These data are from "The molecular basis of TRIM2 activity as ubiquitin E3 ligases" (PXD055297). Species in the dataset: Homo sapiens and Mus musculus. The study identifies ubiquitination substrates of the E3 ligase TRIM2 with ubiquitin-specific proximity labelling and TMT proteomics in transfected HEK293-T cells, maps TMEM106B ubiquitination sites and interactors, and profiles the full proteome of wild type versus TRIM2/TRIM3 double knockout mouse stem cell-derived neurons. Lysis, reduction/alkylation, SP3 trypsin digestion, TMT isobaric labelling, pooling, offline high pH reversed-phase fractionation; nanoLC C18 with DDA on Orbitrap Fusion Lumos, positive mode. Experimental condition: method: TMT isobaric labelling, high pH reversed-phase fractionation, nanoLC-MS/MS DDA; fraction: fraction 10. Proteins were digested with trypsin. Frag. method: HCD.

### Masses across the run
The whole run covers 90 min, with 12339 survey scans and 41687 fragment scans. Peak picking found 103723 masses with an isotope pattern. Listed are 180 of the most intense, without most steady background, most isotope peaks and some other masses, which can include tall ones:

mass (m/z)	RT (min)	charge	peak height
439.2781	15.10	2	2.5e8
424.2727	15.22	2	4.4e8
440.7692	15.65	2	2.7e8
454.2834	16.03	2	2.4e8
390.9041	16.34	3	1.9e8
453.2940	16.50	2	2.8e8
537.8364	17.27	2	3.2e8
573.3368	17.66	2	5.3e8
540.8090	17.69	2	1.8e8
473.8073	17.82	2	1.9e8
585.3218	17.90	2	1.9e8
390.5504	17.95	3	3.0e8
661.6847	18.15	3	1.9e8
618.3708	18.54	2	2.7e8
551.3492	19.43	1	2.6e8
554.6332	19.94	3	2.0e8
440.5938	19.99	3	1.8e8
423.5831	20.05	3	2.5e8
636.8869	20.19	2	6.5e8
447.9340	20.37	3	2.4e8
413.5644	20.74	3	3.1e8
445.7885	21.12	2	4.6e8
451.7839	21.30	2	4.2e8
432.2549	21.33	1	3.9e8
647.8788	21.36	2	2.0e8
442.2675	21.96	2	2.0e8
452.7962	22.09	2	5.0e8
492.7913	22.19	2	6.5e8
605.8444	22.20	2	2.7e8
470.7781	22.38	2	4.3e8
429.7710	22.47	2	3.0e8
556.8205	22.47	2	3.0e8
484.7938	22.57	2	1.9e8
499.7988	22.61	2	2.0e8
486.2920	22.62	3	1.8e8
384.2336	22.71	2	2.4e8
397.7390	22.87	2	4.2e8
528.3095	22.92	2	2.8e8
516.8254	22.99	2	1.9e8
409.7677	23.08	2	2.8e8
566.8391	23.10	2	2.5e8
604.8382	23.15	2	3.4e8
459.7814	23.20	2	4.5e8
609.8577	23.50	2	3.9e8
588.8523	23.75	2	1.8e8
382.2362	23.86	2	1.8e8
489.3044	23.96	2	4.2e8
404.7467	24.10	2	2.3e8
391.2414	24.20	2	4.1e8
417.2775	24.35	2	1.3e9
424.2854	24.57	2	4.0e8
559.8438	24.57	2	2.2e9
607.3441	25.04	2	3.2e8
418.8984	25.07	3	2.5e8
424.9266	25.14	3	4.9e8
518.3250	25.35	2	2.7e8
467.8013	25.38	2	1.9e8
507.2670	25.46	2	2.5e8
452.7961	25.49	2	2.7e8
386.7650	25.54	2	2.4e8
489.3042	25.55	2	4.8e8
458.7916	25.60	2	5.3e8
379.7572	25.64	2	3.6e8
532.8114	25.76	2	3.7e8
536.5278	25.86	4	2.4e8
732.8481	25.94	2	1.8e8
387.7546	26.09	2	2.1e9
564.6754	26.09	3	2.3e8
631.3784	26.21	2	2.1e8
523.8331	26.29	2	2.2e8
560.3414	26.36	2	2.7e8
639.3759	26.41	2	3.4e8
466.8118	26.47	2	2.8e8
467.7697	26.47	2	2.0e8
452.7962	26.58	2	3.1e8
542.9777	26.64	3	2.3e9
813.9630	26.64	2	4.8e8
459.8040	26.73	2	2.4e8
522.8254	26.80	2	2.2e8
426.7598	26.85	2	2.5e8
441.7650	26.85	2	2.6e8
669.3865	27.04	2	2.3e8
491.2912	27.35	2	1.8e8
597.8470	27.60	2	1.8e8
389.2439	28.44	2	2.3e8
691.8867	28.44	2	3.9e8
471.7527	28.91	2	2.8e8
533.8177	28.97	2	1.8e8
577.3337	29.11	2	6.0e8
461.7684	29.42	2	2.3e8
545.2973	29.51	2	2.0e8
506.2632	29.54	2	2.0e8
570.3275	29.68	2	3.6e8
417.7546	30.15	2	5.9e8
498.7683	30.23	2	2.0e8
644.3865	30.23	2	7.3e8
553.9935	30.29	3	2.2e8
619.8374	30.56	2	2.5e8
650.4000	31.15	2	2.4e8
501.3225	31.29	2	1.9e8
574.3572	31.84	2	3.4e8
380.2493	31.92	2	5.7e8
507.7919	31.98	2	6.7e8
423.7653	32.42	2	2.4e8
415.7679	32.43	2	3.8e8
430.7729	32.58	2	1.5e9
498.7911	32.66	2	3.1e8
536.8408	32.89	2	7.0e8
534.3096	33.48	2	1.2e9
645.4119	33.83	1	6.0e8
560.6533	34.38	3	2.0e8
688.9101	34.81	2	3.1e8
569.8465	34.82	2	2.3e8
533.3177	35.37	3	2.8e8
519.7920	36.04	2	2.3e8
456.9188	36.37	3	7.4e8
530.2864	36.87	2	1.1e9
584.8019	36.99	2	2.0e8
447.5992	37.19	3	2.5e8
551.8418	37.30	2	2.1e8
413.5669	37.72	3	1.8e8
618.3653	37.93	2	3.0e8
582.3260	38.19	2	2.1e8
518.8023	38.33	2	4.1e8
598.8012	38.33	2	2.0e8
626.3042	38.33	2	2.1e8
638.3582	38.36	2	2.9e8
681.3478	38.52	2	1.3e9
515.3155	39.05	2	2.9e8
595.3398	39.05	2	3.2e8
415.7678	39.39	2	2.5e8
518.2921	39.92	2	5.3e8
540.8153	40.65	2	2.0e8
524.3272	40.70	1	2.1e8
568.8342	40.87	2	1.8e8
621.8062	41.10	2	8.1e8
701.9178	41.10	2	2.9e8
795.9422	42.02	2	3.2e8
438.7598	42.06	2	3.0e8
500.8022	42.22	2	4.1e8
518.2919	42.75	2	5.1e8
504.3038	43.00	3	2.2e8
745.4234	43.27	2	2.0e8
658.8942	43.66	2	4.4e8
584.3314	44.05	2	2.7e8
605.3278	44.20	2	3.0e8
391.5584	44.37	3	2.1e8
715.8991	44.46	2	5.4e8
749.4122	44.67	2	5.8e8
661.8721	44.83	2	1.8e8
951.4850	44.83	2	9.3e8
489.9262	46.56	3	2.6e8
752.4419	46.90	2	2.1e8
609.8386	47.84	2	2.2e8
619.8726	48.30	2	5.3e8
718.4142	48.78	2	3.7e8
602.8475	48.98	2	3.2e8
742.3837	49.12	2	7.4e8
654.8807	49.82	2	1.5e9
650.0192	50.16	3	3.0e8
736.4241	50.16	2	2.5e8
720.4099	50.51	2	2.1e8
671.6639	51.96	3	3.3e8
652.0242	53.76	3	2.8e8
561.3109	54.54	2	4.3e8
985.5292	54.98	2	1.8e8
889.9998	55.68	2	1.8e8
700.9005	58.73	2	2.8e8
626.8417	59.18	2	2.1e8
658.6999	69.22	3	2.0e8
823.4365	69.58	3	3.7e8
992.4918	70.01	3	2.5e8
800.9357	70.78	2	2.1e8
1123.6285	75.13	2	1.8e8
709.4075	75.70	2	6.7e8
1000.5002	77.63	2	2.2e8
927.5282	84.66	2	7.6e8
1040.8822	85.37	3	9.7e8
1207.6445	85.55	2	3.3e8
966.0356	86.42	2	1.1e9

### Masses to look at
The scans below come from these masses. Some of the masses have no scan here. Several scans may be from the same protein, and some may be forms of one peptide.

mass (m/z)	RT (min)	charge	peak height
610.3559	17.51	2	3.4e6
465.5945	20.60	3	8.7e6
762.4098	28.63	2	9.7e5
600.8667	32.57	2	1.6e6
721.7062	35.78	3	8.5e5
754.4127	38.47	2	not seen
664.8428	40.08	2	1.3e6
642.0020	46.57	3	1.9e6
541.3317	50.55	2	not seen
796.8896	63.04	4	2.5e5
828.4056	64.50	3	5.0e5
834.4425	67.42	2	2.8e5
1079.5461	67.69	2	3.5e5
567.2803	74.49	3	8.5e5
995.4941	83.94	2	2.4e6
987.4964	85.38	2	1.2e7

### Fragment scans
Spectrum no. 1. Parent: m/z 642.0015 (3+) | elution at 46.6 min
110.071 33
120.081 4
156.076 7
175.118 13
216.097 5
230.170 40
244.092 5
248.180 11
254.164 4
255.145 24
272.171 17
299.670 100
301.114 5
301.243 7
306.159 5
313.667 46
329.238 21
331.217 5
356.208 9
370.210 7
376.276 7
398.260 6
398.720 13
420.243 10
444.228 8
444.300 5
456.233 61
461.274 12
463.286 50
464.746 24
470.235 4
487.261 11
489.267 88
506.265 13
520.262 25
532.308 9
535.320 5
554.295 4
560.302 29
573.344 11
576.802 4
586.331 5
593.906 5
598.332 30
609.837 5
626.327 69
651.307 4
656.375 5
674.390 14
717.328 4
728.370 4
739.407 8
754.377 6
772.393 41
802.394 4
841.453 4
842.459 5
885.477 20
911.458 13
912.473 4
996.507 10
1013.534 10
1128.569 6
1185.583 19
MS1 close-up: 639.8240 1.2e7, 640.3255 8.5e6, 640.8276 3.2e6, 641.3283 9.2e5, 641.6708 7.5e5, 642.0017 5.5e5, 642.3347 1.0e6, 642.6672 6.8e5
What each peak is: 175.118 (y1 +R), 272.171 (y2 +P), 487.261 (y4 +NT), 586.331 (y5 +V), 772.393 (y7 +EG), 885.477 (y8 +L), 1013.534 (y9 +Q), 1128.569 (y10 +D), 1185.583 (y11 +G), 329.238 (b1 +[TMT6plex]-V), 489.267 (b2 +C[Carbamidomethyl]), 626.327 (b3 +H), 313.667 (b3^2), 739.407 (b4 +L), 370.210 (b4^2), 398.720 (b5^2 +G), 911.458 (b6 +D), 456.233 (b6^2), 520.262 (b7^2 +Q), 576.802 (b8^2 +L), 255.145 (y2-17), 470.235 (y4-17), 754.377 (y7-18), 996.507 (y9-17), 301.243 (a1), 461.274 (a2), 598.332 (a3), 216.097 (NT internal), 244.092 (DQ internal), 301.114 (GDQ internal), 110.071 (Imm-H), 230.170 (intact tag)
Proposed peptide: [TMT6plex]-VC[Carbamidomethyl]HLGDQLEGVNTPR [99%]

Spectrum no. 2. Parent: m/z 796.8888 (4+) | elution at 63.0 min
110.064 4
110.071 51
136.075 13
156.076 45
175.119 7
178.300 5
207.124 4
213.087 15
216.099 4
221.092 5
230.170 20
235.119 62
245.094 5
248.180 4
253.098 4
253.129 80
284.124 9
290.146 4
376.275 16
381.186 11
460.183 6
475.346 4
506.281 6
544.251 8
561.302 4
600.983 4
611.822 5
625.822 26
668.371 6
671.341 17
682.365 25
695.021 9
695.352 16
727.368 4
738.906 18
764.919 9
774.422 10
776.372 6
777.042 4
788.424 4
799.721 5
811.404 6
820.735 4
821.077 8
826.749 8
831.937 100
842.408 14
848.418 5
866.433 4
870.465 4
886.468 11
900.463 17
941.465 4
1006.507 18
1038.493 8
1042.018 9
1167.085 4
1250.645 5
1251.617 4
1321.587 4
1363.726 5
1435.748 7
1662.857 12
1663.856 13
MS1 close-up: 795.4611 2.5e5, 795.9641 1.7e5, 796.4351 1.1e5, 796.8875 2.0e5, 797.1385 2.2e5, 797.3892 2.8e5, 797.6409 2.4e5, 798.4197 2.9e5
What each peak is: 156.076 (y1 +H), 253.129 (y2 +P), 381.186 (y4 +GA), 544.251 (y5 +Y), 506.281 (b2 +[TMT6plex]-FE), 561.302 (b7^2), 1250.645 (b8 +E), 625.822 (b8^2), 1363.726 (b9 +I), 682.365 (b9^2), 738.906 (b10^2 +L), 774.422 (b11^2 +A), 1662.857 (b12 +D), 831.937 (b12^2), 900.463 (b13^2 +H), 1006.507 (b15^2 +PD), 671.341 (b15^3), 1042.018 (b16^2 +A), 695.021 (b16^3), 727.368 (b17^3 +P), 235.119 (y2-18), 1038.493 (y10-64), 870.465 (b5-17), 213.087 (PD internal), 216.099 (SQ internal), 221.092 (YG internal), 245.094 (PM[Oxidation] internal), 284.124 (PDA internal), 460.183 (PM[Oxidation]SQ internal), 110.071 (Imm-H), 136.075 (Imm-Y), 230.170 (intact tag), 695.352 (b16^3+i), 1663.856 (b12+i)
Proposed peptide: [TMT6plex]-FERPQYAEILADHPDAPM[Oxidation]SQVYGAPH [98%]

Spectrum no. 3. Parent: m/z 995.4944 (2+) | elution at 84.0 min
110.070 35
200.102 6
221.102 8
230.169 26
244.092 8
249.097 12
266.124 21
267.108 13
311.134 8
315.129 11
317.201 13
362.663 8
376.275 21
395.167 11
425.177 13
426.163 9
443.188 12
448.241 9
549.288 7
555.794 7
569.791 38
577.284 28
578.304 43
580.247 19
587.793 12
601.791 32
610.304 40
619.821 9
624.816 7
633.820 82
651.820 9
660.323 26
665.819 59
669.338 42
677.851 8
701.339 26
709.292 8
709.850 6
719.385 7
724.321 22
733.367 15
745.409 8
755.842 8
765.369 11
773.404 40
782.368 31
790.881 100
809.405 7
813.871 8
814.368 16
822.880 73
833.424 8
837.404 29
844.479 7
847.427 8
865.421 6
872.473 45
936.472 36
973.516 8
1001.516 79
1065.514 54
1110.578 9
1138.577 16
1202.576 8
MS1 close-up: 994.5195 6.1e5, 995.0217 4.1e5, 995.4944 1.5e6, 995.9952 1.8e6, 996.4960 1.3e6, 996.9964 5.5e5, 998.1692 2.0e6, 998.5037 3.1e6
What each peak is: 317.201 (b1 +[TMT6plex]-S), 448.241 (b2 +M), 577.284 (b3 +E), 724.321 (b4 +M[Oxidation]), 837.404 (b5 +L), 936.472 (b6 +V), 1065.514 (b7 +E), 1202.576 (b8 +H), 601.791 (b8^2), 665.819 (b9^2 +Q), 701.339 (b10^2 +A), 765.369 (b11^2 +Q), 822.880 (b12^2 +D), 660.323 (b4-64), 773.404 (b5-64), 872.473 (b6-64), 1001.516 (b7-64), 1138.577 (b8-64), 813.871 (b12-18^2), 814.368 (b12-17^2), 549.288 (a3), 809.405 (a5), 315.129 (AQD internal), 395.167 (EHQ internal), 443.188 (QAQD internal), 110.070 (Imm-H), 230.169 (intact tag)
Proposed peptide: [TMT6plex]-SMEM[Oxidation]LVEHQAQDILT [99%]

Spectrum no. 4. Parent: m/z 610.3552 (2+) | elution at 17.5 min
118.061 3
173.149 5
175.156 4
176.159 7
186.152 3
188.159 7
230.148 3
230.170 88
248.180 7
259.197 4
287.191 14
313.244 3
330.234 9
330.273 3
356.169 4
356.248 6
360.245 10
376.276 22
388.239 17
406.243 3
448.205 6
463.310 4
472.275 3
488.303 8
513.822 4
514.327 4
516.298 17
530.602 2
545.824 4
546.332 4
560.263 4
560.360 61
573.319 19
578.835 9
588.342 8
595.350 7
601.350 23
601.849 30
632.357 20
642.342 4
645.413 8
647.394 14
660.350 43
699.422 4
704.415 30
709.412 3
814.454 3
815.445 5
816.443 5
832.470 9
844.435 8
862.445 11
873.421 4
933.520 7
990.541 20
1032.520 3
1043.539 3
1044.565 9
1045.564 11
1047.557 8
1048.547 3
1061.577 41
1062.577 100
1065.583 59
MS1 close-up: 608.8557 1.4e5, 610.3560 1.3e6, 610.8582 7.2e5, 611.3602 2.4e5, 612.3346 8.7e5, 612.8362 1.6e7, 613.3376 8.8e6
What each peak is: 376.276 (y1 +K[TMT6plex]), 463.310 (y2 +S), 560.360 (y3 +P), 647.394 (y4 +S), 704.415 (y5 +G), 832.470 (y6 +Q), 933.520 (y7 +T), 287.191 (b1 +[TMT6plex]-G), 388.239 (b2 +T), 516.298 (b3 +Q), 573.319 (b4 +G), 660.350 (b5 +S), 844.435 (b7 +PS), 814.454 (y6-18), 815.445 (y6-17), 642.342 (b5-18), 259.197 (a1), 360.245 (a2), 488.303 (a3), 632.357 (a5), 816.443 (a7), 601.350 (precursor-18^2), 230.170 (intact tag), 601.849 (precursor-18^2+i)
Proposed peptide: [TMT6plex]-GTQGSPSK[TMT6plex] [99%]

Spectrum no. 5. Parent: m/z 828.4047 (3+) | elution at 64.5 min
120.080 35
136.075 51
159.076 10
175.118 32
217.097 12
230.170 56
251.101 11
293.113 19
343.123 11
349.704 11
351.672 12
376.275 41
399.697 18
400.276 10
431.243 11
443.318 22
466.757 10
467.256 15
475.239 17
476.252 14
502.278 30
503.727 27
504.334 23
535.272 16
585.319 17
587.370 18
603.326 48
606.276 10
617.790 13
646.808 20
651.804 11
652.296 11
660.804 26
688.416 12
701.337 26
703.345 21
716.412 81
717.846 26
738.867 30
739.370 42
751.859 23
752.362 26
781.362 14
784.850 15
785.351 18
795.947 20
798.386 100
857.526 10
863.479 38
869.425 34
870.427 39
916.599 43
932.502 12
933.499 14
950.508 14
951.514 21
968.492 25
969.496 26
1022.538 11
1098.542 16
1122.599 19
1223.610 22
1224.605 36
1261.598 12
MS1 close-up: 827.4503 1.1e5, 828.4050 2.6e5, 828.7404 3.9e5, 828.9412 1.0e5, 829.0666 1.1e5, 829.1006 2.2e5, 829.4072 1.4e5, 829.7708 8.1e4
What each peak is: 175.118 (y1 +R), 475.239 (y3 +YH), 701.337 (y5 +PE), 798.386 (y6 +P), 399.697 (y6^2), 869.425 (y7 +A), 968.492 (y8 +V), 431.243 (b2 +[TMT6plex]-NS), 502.278 (b3 +A), 603.326 (b4 +T), 716.412 (b5 +L), 863.479 (b6 +F), 950.508 (b7 +S), 1223.610 (b10 +ASD), 781.362 (y6-17), 585.319 (b4-18), 932.502 (b7-18), 688.416 (a5), 159.076 (SA internal), 293.113 (YE internal), 120.080 (Imm-F), 136.075 (Imm-Y), 230.170 (intact tag), 933.499 (b7-18+i), 969.496 (y8+i)
Proposed peptide: [TMT6plex]-NSATLFSASDYEVAPPEYHR [99%]

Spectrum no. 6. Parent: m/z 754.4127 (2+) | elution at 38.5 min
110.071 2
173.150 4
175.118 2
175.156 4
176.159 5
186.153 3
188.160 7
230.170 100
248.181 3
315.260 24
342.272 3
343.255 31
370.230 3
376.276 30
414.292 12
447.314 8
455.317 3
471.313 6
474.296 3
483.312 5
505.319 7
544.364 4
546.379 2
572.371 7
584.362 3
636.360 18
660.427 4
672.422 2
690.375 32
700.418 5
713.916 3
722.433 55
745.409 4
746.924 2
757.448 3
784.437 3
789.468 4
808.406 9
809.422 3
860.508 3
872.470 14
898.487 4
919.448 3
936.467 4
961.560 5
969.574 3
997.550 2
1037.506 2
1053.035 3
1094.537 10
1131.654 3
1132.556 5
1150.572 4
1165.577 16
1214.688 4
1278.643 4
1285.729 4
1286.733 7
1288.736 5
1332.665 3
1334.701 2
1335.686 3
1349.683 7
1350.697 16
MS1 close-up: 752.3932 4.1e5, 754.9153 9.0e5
What each peak is: 376.276 (y1 +K[TMT6plex]), 505.319 (y2 +E), 636.360 (y3 +M), 808.406 (y5 +GD), 936.467 (y6 +Q), 1037.506 (y7 +T), 1094.537 (y8 +G), 1165.577 (y9 +A), 343.255 (b1 +[TMT6plex]-I), 414.292 (b2 +A), 471.313 (b3 +G), 700.418 (b5 +TQ), 757.448 (b6 +G), 872.470 (b7 +D), 1132.556 (b9 +ME), 919.448 (y6-17), 315.260 (a1), 672.422 (a5), 745.409 (precursor-18^2), 230.170 (intact tag)
Proposed peptide: [TMT6plex]-IAGTQGDMEK[TMT6plex] [99%]

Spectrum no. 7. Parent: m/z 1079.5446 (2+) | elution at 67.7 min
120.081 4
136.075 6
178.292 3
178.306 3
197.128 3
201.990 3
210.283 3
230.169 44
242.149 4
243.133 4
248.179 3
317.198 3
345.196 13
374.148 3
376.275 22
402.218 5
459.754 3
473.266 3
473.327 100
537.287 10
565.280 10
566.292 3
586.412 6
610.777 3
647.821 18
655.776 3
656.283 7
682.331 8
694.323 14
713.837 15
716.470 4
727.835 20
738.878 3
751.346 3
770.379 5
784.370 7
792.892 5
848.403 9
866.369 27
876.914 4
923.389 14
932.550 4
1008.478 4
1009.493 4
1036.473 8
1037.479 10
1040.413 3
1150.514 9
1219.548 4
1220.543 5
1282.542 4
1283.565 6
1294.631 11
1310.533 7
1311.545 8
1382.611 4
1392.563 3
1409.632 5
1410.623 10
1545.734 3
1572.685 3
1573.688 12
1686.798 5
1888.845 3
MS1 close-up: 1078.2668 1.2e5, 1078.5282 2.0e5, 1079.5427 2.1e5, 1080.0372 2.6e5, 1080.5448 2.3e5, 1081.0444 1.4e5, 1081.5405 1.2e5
What each peak is: 376.275 (y1 +K[TMT6plex]), 473.327 (y2 +P), 586.412 (y3 +I), 345.196 (b1 +[TMT6plex]-D), 402.218 (b2 +G), 565.280 (b3 +Y), 694.323 (b4 +E), 751.346 (b5 +G), 866.369 (b6 +D), 923.389 (b7 +G), 1036.473 (b8 +L), 1150.514 (b9 +N), 1310.533 (b10 +C[Carbamidomethyl]), 1409.632 (b11 +V), 1572.685 (b12 +Y), 317.198 (a1), 537.287 (a3), 1008.478 (a8), 374.148 (NC[Carbamidomethyl]V internal), 136.075 (Imm-Y), 230.169 (intact tag), 1037.479 (b8+i), 1311.545 (b10+i)
Proposed peptide: [TMT6plex]-DGYEGDGLNC[Carbamidomethyl]VYIPK[TMT6plex] [99%]

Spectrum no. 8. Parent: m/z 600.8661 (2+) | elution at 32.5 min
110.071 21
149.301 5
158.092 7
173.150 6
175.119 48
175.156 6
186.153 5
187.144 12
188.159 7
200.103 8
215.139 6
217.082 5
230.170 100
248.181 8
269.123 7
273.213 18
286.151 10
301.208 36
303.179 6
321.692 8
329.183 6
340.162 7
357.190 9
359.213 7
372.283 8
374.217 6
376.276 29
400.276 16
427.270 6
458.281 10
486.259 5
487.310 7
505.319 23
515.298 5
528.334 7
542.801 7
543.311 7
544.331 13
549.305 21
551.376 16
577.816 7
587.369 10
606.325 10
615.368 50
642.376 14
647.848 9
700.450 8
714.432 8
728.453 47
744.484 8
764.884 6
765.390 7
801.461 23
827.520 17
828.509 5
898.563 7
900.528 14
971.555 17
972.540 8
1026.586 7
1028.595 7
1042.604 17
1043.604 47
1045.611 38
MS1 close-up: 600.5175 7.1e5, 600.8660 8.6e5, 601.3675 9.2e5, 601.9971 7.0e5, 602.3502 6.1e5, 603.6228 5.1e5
What each peak is: 175.119 (y1 +R), 303.179 (y2 +Q), 374.217 (y3 +A), 714.432 (y7), 801.461 (y8 +S), 900.528 (y9 +V), 301.208 (b1 +[TMT6plex]-A), 400.276 (b2 +V), 487.310 (b3 +S), 544.331 (b4 +G), 615.368 (b5 +A), 728.453 (b6 +I), 827.520 (b7 +V), 898.563 (b8 +A), 158.092 (y1-17), 286.151 (y2-17), 357.190 (y3-17), 273.213 (a1), 372.283 (a2), 587.369 (a5), 329.183 (SGAI internal), 230.170 (intact tag)
Proposed peptide: [TMT6plex]-AVSGAIVAQR [99%]

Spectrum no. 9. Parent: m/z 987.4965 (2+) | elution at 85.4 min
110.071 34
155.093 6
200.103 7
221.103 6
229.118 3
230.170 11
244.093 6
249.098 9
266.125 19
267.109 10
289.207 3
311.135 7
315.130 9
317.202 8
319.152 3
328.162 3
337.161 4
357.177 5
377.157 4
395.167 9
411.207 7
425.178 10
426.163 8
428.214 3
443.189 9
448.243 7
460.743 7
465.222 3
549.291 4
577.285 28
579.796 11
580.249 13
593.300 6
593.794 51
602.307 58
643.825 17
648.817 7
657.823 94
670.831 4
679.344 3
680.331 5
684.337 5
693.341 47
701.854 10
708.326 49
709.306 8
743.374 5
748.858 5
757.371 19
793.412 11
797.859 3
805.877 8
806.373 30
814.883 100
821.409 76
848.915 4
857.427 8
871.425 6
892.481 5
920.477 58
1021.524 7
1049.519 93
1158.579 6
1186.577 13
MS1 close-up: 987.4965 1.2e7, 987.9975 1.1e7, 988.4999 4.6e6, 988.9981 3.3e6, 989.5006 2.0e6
Compared with scan 3, this peptide measures about 16.00 Da lighter. Recurring here: scan 3's b1, b2 and b3. Shifted by that mass: that scan's b4 to 708.326, b5 to 821.409, b6 to 920.477, b7 to 1049.519, b8 to 1186.577.
What each peak is: 317.202 (b1 +[TMT6plex]-S), 448.243 (b2 +M), 577.285 (b3 +E), 708.326 (b4 +M), 821.409 (b5 +L), 920.477 (b6 +V), 1049.519 (b7 +E), 1186.577 (b8 +H), 593.794 (b8^2), 657.823 (b9^2 +Q), 693.341 (b10^2 +A), 757.371 (b11^2 +Q), 814.883 (b12^2 +D), 871.425 (b13^2 +I), 648.817 (b9-18^2), 684.337 (b10-18^2), 748.858 (b11-17^2), 805.877 (b12-18^2), 806.373 (b12-17^2), 289.207 (a1), 549.291 (a3), 680.331 (a4), 793.412 (a5), 892.481 (a6), 1021.524 (a7), 1158.579 (a8), 200.103 (QA internal), 229.118 (VE internal), 244.093 (QD internal), 249.098 (EH-18 internal), 266.125 (HQ internal), 267.109 (EH internal), 315.130 (AQD internal), 328.162 (QAQ internal), 337.161 (HQA internal), 357.177 (QDI internal), 377.157 (EHQ-18 internal), 395.167 (EHQ internal), 428.214 (AQDI internal), 443.189 (QAQD internal), 465.222 (HQAQ internal), 110.071 (Imm-H), 230.170 (intact tag)
Proposed peptide: [TMT6plex]-SMEMLVEHQAQDILT [99%]

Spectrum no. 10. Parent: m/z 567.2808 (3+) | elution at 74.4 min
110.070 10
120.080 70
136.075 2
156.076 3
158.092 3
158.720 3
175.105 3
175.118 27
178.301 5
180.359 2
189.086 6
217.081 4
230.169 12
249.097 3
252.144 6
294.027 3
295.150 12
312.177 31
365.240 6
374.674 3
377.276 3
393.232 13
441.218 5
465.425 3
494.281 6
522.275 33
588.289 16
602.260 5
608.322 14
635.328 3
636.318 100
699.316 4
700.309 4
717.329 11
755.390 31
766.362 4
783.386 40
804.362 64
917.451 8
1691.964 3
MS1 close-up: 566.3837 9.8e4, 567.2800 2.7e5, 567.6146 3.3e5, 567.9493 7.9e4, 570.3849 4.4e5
What each peak is: 175.118 (y1 +R), 312.177 (y2 +H), 441.218 (y3 +E), 588.289 (y4 +F), 717.329 (y5 +E), 804.362 (y6 +S), 917.451 (y7 +I), 393.232 (b1 +[TMT6plex]-Y), 522.275 (b2 +E), 636.318 (b3 +N), 783.386 (b4 +F), 158.092 (y1-17), 295.150 (y2-17), 699.316 (y5-18), 700.309 (y5-17), 766.362 (b4-17), 365.240 (a1), 494.281 (a2), 608.322 (a3), 755.390 (a4), 189.086 (SE-28 internal), 217.081 (SE internal), 110.070 (Imm-H), 120.080 (Imm-F), 136.075 (Imm-Y), 230.169 (intact tag)
Proposed peptide: [TMT6plex]-YENFISEFEHR [99%]

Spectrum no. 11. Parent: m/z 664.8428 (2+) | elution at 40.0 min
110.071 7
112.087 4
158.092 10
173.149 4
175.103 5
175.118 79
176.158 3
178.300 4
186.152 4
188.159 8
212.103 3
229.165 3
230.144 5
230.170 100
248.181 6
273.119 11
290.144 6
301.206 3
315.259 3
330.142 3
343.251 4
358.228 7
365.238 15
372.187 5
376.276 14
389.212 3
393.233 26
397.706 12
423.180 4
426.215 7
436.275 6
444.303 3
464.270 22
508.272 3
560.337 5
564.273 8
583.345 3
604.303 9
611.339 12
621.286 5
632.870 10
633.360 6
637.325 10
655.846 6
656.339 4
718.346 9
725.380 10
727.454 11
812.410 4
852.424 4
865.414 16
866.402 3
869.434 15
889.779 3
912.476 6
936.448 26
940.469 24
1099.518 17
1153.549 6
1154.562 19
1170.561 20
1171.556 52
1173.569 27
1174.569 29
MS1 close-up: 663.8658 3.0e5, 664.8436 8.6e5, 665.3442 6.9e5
What each peak is: 175.118 (y1 +R), 290.144 (y2 +D), 389.212 (y3 +V), 604.303 (y6 +SGA), 718.346 (y7 +N), 865.414 (y8 +F), 936.448 (y9 +A), 393.233 (b1 +[TMT6plex]-Y), 464.270 (b2 +A), 611.339 (b3 +F), 725.380 (b4 +N), 812.410 (b5 +S), 869.434 (b6 +G), 940.469 (b7 +A), 1154.562 (b9 +VD), 158.092 (y1-17), 273.119 (y2-17), 372.187 (y3-17), 365.238 (a1), 436.275 (a2), 583.345 (a3), 912.476 (a7), 330.142 (NSGA internal), 112.087 (Imm-R-17), 230.170 (intact tag)
Proposed peptide: [TMT6plex]-YAFNSGAVDR [99%]

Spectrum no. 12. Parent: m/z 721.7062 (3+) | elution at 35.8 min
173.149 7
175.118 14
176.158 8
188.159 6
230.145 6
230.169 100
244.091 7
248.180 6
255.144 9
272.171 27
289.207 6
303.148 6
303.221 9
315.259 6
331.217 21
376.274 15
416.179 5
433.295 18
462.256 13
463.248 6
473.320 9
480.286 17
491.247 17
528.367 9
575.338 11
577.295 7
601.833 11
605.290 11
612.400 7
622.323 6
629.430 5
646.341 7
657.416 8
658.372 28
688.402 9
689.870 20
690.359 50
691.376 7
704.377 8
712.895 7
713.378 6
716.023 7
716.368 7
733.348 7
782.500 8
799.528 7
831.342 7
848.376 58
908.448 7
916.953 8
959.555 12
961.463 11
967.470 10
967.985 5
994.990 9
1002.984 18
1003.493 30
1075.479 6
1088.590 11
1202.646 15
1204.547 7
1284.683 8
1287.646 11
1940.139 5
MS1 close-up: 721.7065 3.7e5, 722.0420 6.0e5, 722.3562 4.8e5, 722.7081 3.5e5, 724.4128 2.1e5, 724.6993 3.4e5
What each peak is: 175.118 (y1 +R), 272.171 (y2 +P), 629.430 (y3 +K[TMT6plex]), 799.528 (y5 +GL), 959.555 (y6 +C[Carbamidomethyl]), 480.286 (y6^2), 1088.590 (y7 +E), 1202.646 (y8 +N), 601.833 (y8^2), 658.372 (y9^2 +L), 916.953 (y13^2), 331.217 (b1 +[TMT6plex]-T), 491.247 (b2 +C[Carbamidomethyl]), 605.290 (b3 +N), 733.348 (b4 +Q), 848.376 (b5 +D), 961.463 (b6 +L), 1204.547 (b8 +NE), 994.990 (b13^2), 255.144 (y2-17), 612.400 (y3-17), 782.500 (y5-17), 908.448 (y13-17^2), 831.342 (b5-17), 303.221 (a1), 463.248 (a2), 577.295 (a3), 716.023 (precursor-17^3), 244.091 (QD internal), 528.367 (GLK[TMT6plex] internal), 688.402 (C[Carbamidomethyl]GLK[TMT6plex] internal), 230.169 (intact tag)
Proposed peptide: [TMT6plex]-TC[Carbamidomethyl]NQDLNEC[Carbamidomethyl]GLK[TMT6plex]PR [99%]

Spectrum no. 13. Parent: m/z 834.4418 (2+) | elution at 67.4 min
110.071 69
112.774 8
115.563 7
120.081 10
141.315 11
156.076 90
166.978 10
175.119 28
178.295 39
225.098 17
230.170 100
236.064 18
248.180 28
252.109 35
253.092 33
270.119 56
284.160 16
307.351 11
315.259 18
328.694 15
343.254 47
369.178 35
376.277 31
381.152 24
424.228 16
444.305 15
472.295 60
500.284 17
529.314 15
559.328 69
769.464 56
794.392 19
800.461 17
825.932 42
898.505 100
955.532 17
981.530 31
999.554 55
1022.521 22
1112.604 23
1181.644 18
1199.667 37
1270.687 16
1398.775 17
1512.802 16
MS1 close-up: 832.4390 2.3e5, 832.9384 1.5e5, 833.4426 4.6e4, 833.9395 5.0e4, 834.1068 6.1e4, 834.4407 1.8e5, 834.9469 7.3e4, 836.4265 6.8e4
What each peak is: 156.076 (y1 +H), 270.119 (y2 +N), 343.254 (b1 +[TMT6plex]-I), 472.295 (b2 +E), 559.328 (b3 +S), 769.464 (b5 +PL), 898.505 (b6 +E), 999.554 (b7 +T), 1199.667 (b9 +LS), 1512.802 (b12 +AQN), 252.109 (y2-18), 253.092 (y2-17), 381.152 (y3-17), 315.259 (a1), 444.305 (a2), 825.932 (precursor-17^2), 110.071 (Imm-H), 230.170 (intact tag)
Proposed peptide: [TMT6plex]-IESPLETLSAQNH [99%]

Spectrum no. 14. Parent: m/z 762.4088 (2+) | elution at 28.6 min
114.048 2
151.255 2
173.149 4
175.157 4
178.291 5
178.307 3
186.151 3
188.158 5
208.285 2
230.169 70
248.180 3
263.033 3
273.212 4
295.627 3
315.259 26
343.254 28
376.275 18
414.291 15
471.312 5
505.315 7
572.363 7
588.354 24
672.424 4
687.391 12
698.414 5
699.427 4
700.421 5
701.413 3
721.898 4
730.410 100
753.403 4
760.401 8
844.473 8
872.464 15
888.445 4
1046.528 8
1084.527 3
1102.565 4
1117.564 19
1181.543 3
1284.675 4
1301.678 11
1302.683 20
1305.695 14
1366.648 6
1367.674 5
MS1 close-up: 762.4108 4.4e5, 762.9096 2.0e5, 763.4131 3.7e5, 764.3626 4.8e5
Relative to scan 6, the neutral mass is about 15.99 Da heavier. Shared peaks include that scan's b1, b2, b3, b5, b7, y1 and y2.
What each peak is: 376.275 (y1 +K[TMT6plex]), 505.315 (y2 +E), 343.254 (b1 +[TMT6plex]-I), 414.291 (b2 +A), 471.312 (b3 +G), 572.363 (b4 +T), 700.421 (b5 +Q), 872.464 (b7 +GD), 588.354 (y3-64), 760.401 (y5-64), 1046.528 (y8-64), 1117.564 (y9-64), 315.259 (a1), 672.424 (a5), 844.473 (a7), 730.410 (precursor-64^2), 753.403 (precursor-18^2), 230.169 (intact tag)
Proposed peptide: [TMT6plex]-IAGTQGDM[Oxidation]EK[TMT6plex] [99%]

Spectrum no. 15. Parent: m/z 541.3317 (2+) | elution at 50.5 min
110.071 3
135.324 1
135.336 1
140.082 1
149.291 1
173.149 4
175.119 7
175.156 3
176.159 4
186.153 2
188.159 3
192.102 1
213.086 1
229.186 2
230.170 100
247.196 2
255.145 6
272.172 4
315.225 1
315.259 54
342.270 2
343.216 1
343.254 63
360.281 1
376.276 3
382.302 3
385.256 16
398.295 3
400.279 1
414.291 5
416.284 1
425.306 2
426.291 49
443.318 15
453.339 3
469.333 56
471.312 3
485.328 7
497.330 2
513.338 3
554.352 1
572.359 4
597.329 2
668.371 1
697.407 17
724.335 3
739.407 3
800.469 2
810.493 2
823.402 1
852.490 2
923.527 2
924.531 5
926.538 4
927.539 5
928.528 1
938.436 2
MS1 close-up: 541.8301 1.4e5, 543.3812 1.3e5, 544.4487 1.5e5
What each peak is: 175.119 (y1 +R), 272.172 (y2 +P), 385.256 (y3 +I), 597.329 (y5 +PD), 668.371 (y6 +A), 739.407 (y7 +A), 343.254 (b1 +[TMT6plex]-L), 414.291 (b2 +A), 485.328 (b3 +A), 697.407 (b5 +PD), 810.493 (b6 +I), 255.145 (y2-17), 315.259 (a1), 230.170 (intact tag)
Proposed peptide: [TMT6plex]-LAAPDIPR [99%]

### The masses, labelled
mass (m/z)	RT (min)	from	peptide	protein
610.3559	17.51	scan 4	[TMT6plex]-GTQGSPSK[TMT6plex]	Plppr1
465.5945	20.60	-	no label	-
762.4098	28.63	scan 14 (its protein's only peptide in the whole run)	[TMT6plex]-IAGTQGDM[Oxidation]EK[TMT6plex]	Neurl4 (rests on one peptide)
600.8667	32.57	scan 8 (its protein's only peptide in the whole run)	[TMT6plex]-AVSGAIVAQR	Plekha1 (rests on one peptide)
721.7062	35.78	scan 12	[TMT6plex]-TC[Carbamidomethyl]NQDLNEC[Carbamidomethyl]GLK[TMT6plex]PR	Npnt
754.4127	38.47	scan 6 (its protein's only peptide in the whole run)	[TMT6plex]-IAGTQGDMEK[TMT6plex]	Neurl4 (rests on one peptide)
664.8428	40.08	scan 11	[TMT6plex]-YAFNSGAVDR	Psmd13
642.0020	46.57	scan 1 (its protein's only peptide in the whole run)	[TMT6plex]-VC[Carbamidomethyl]HLGDQLEGVNTPR	Exoc5 (rests on one peptide)
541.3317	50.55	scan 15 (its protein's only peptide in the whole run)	[TMT6plex]-LAAPDIPR	Adgrg1 (rests on one peptide)
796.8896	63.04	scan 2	[TMT6plex]-FERPQYAEILADHPDAPM[Oxidation]SQVYGAPH	Morf4l1
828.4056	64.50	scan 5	[TMT6plex]-NSATLFSASDYEVAPPEYHR	Morf4l1
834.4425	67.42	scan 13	[TMT6plex]-IESPLETLSAQNH	Plppr1
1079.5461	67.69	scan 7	[TMT6plex]-DGYEGDGLNC[Carbamidomethyl]VYIPK[TMT6plex]	Npnt
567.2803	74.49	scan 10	[TMT6plex]-YENFISEFEHR	Psmd13
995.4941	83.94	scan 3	[TMT6plex]-SMEM[Oxidation]LVEHQAQDILT	Psmd13
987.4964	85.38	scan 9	[TMT6plex]-SMEMLVEHQAQDILT	Psmd13

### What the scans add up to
- Scans 2 and 5: 2 peptides of Mortality factor 4-like protein 1 (Morf4l1, P60762). These scans cover residues 276-301 and 340-359 of its 362 residues.
- Scans 3, 9, 10 and 11: 3 peptides of 26S proteasome non-ATPase regulatory subunit 13 (Psmd13, Q9WVJ2). These scans cover residues 60-70, 238-247 and 362-376 of its 376 residues.
- Scans 4 and 13: 2 peptides of Phospholipid phosphatase-related protein type 1 (Plppr1, Q8BFZ2). These scans cover residues 281-288 and 305-317 of its 325 residues.
- Scans 7 and 12: 2 peptides of Nephronectin (Npnt, Q91V88). These scans cover residues 85-98 and 244-258 of its 561 residues.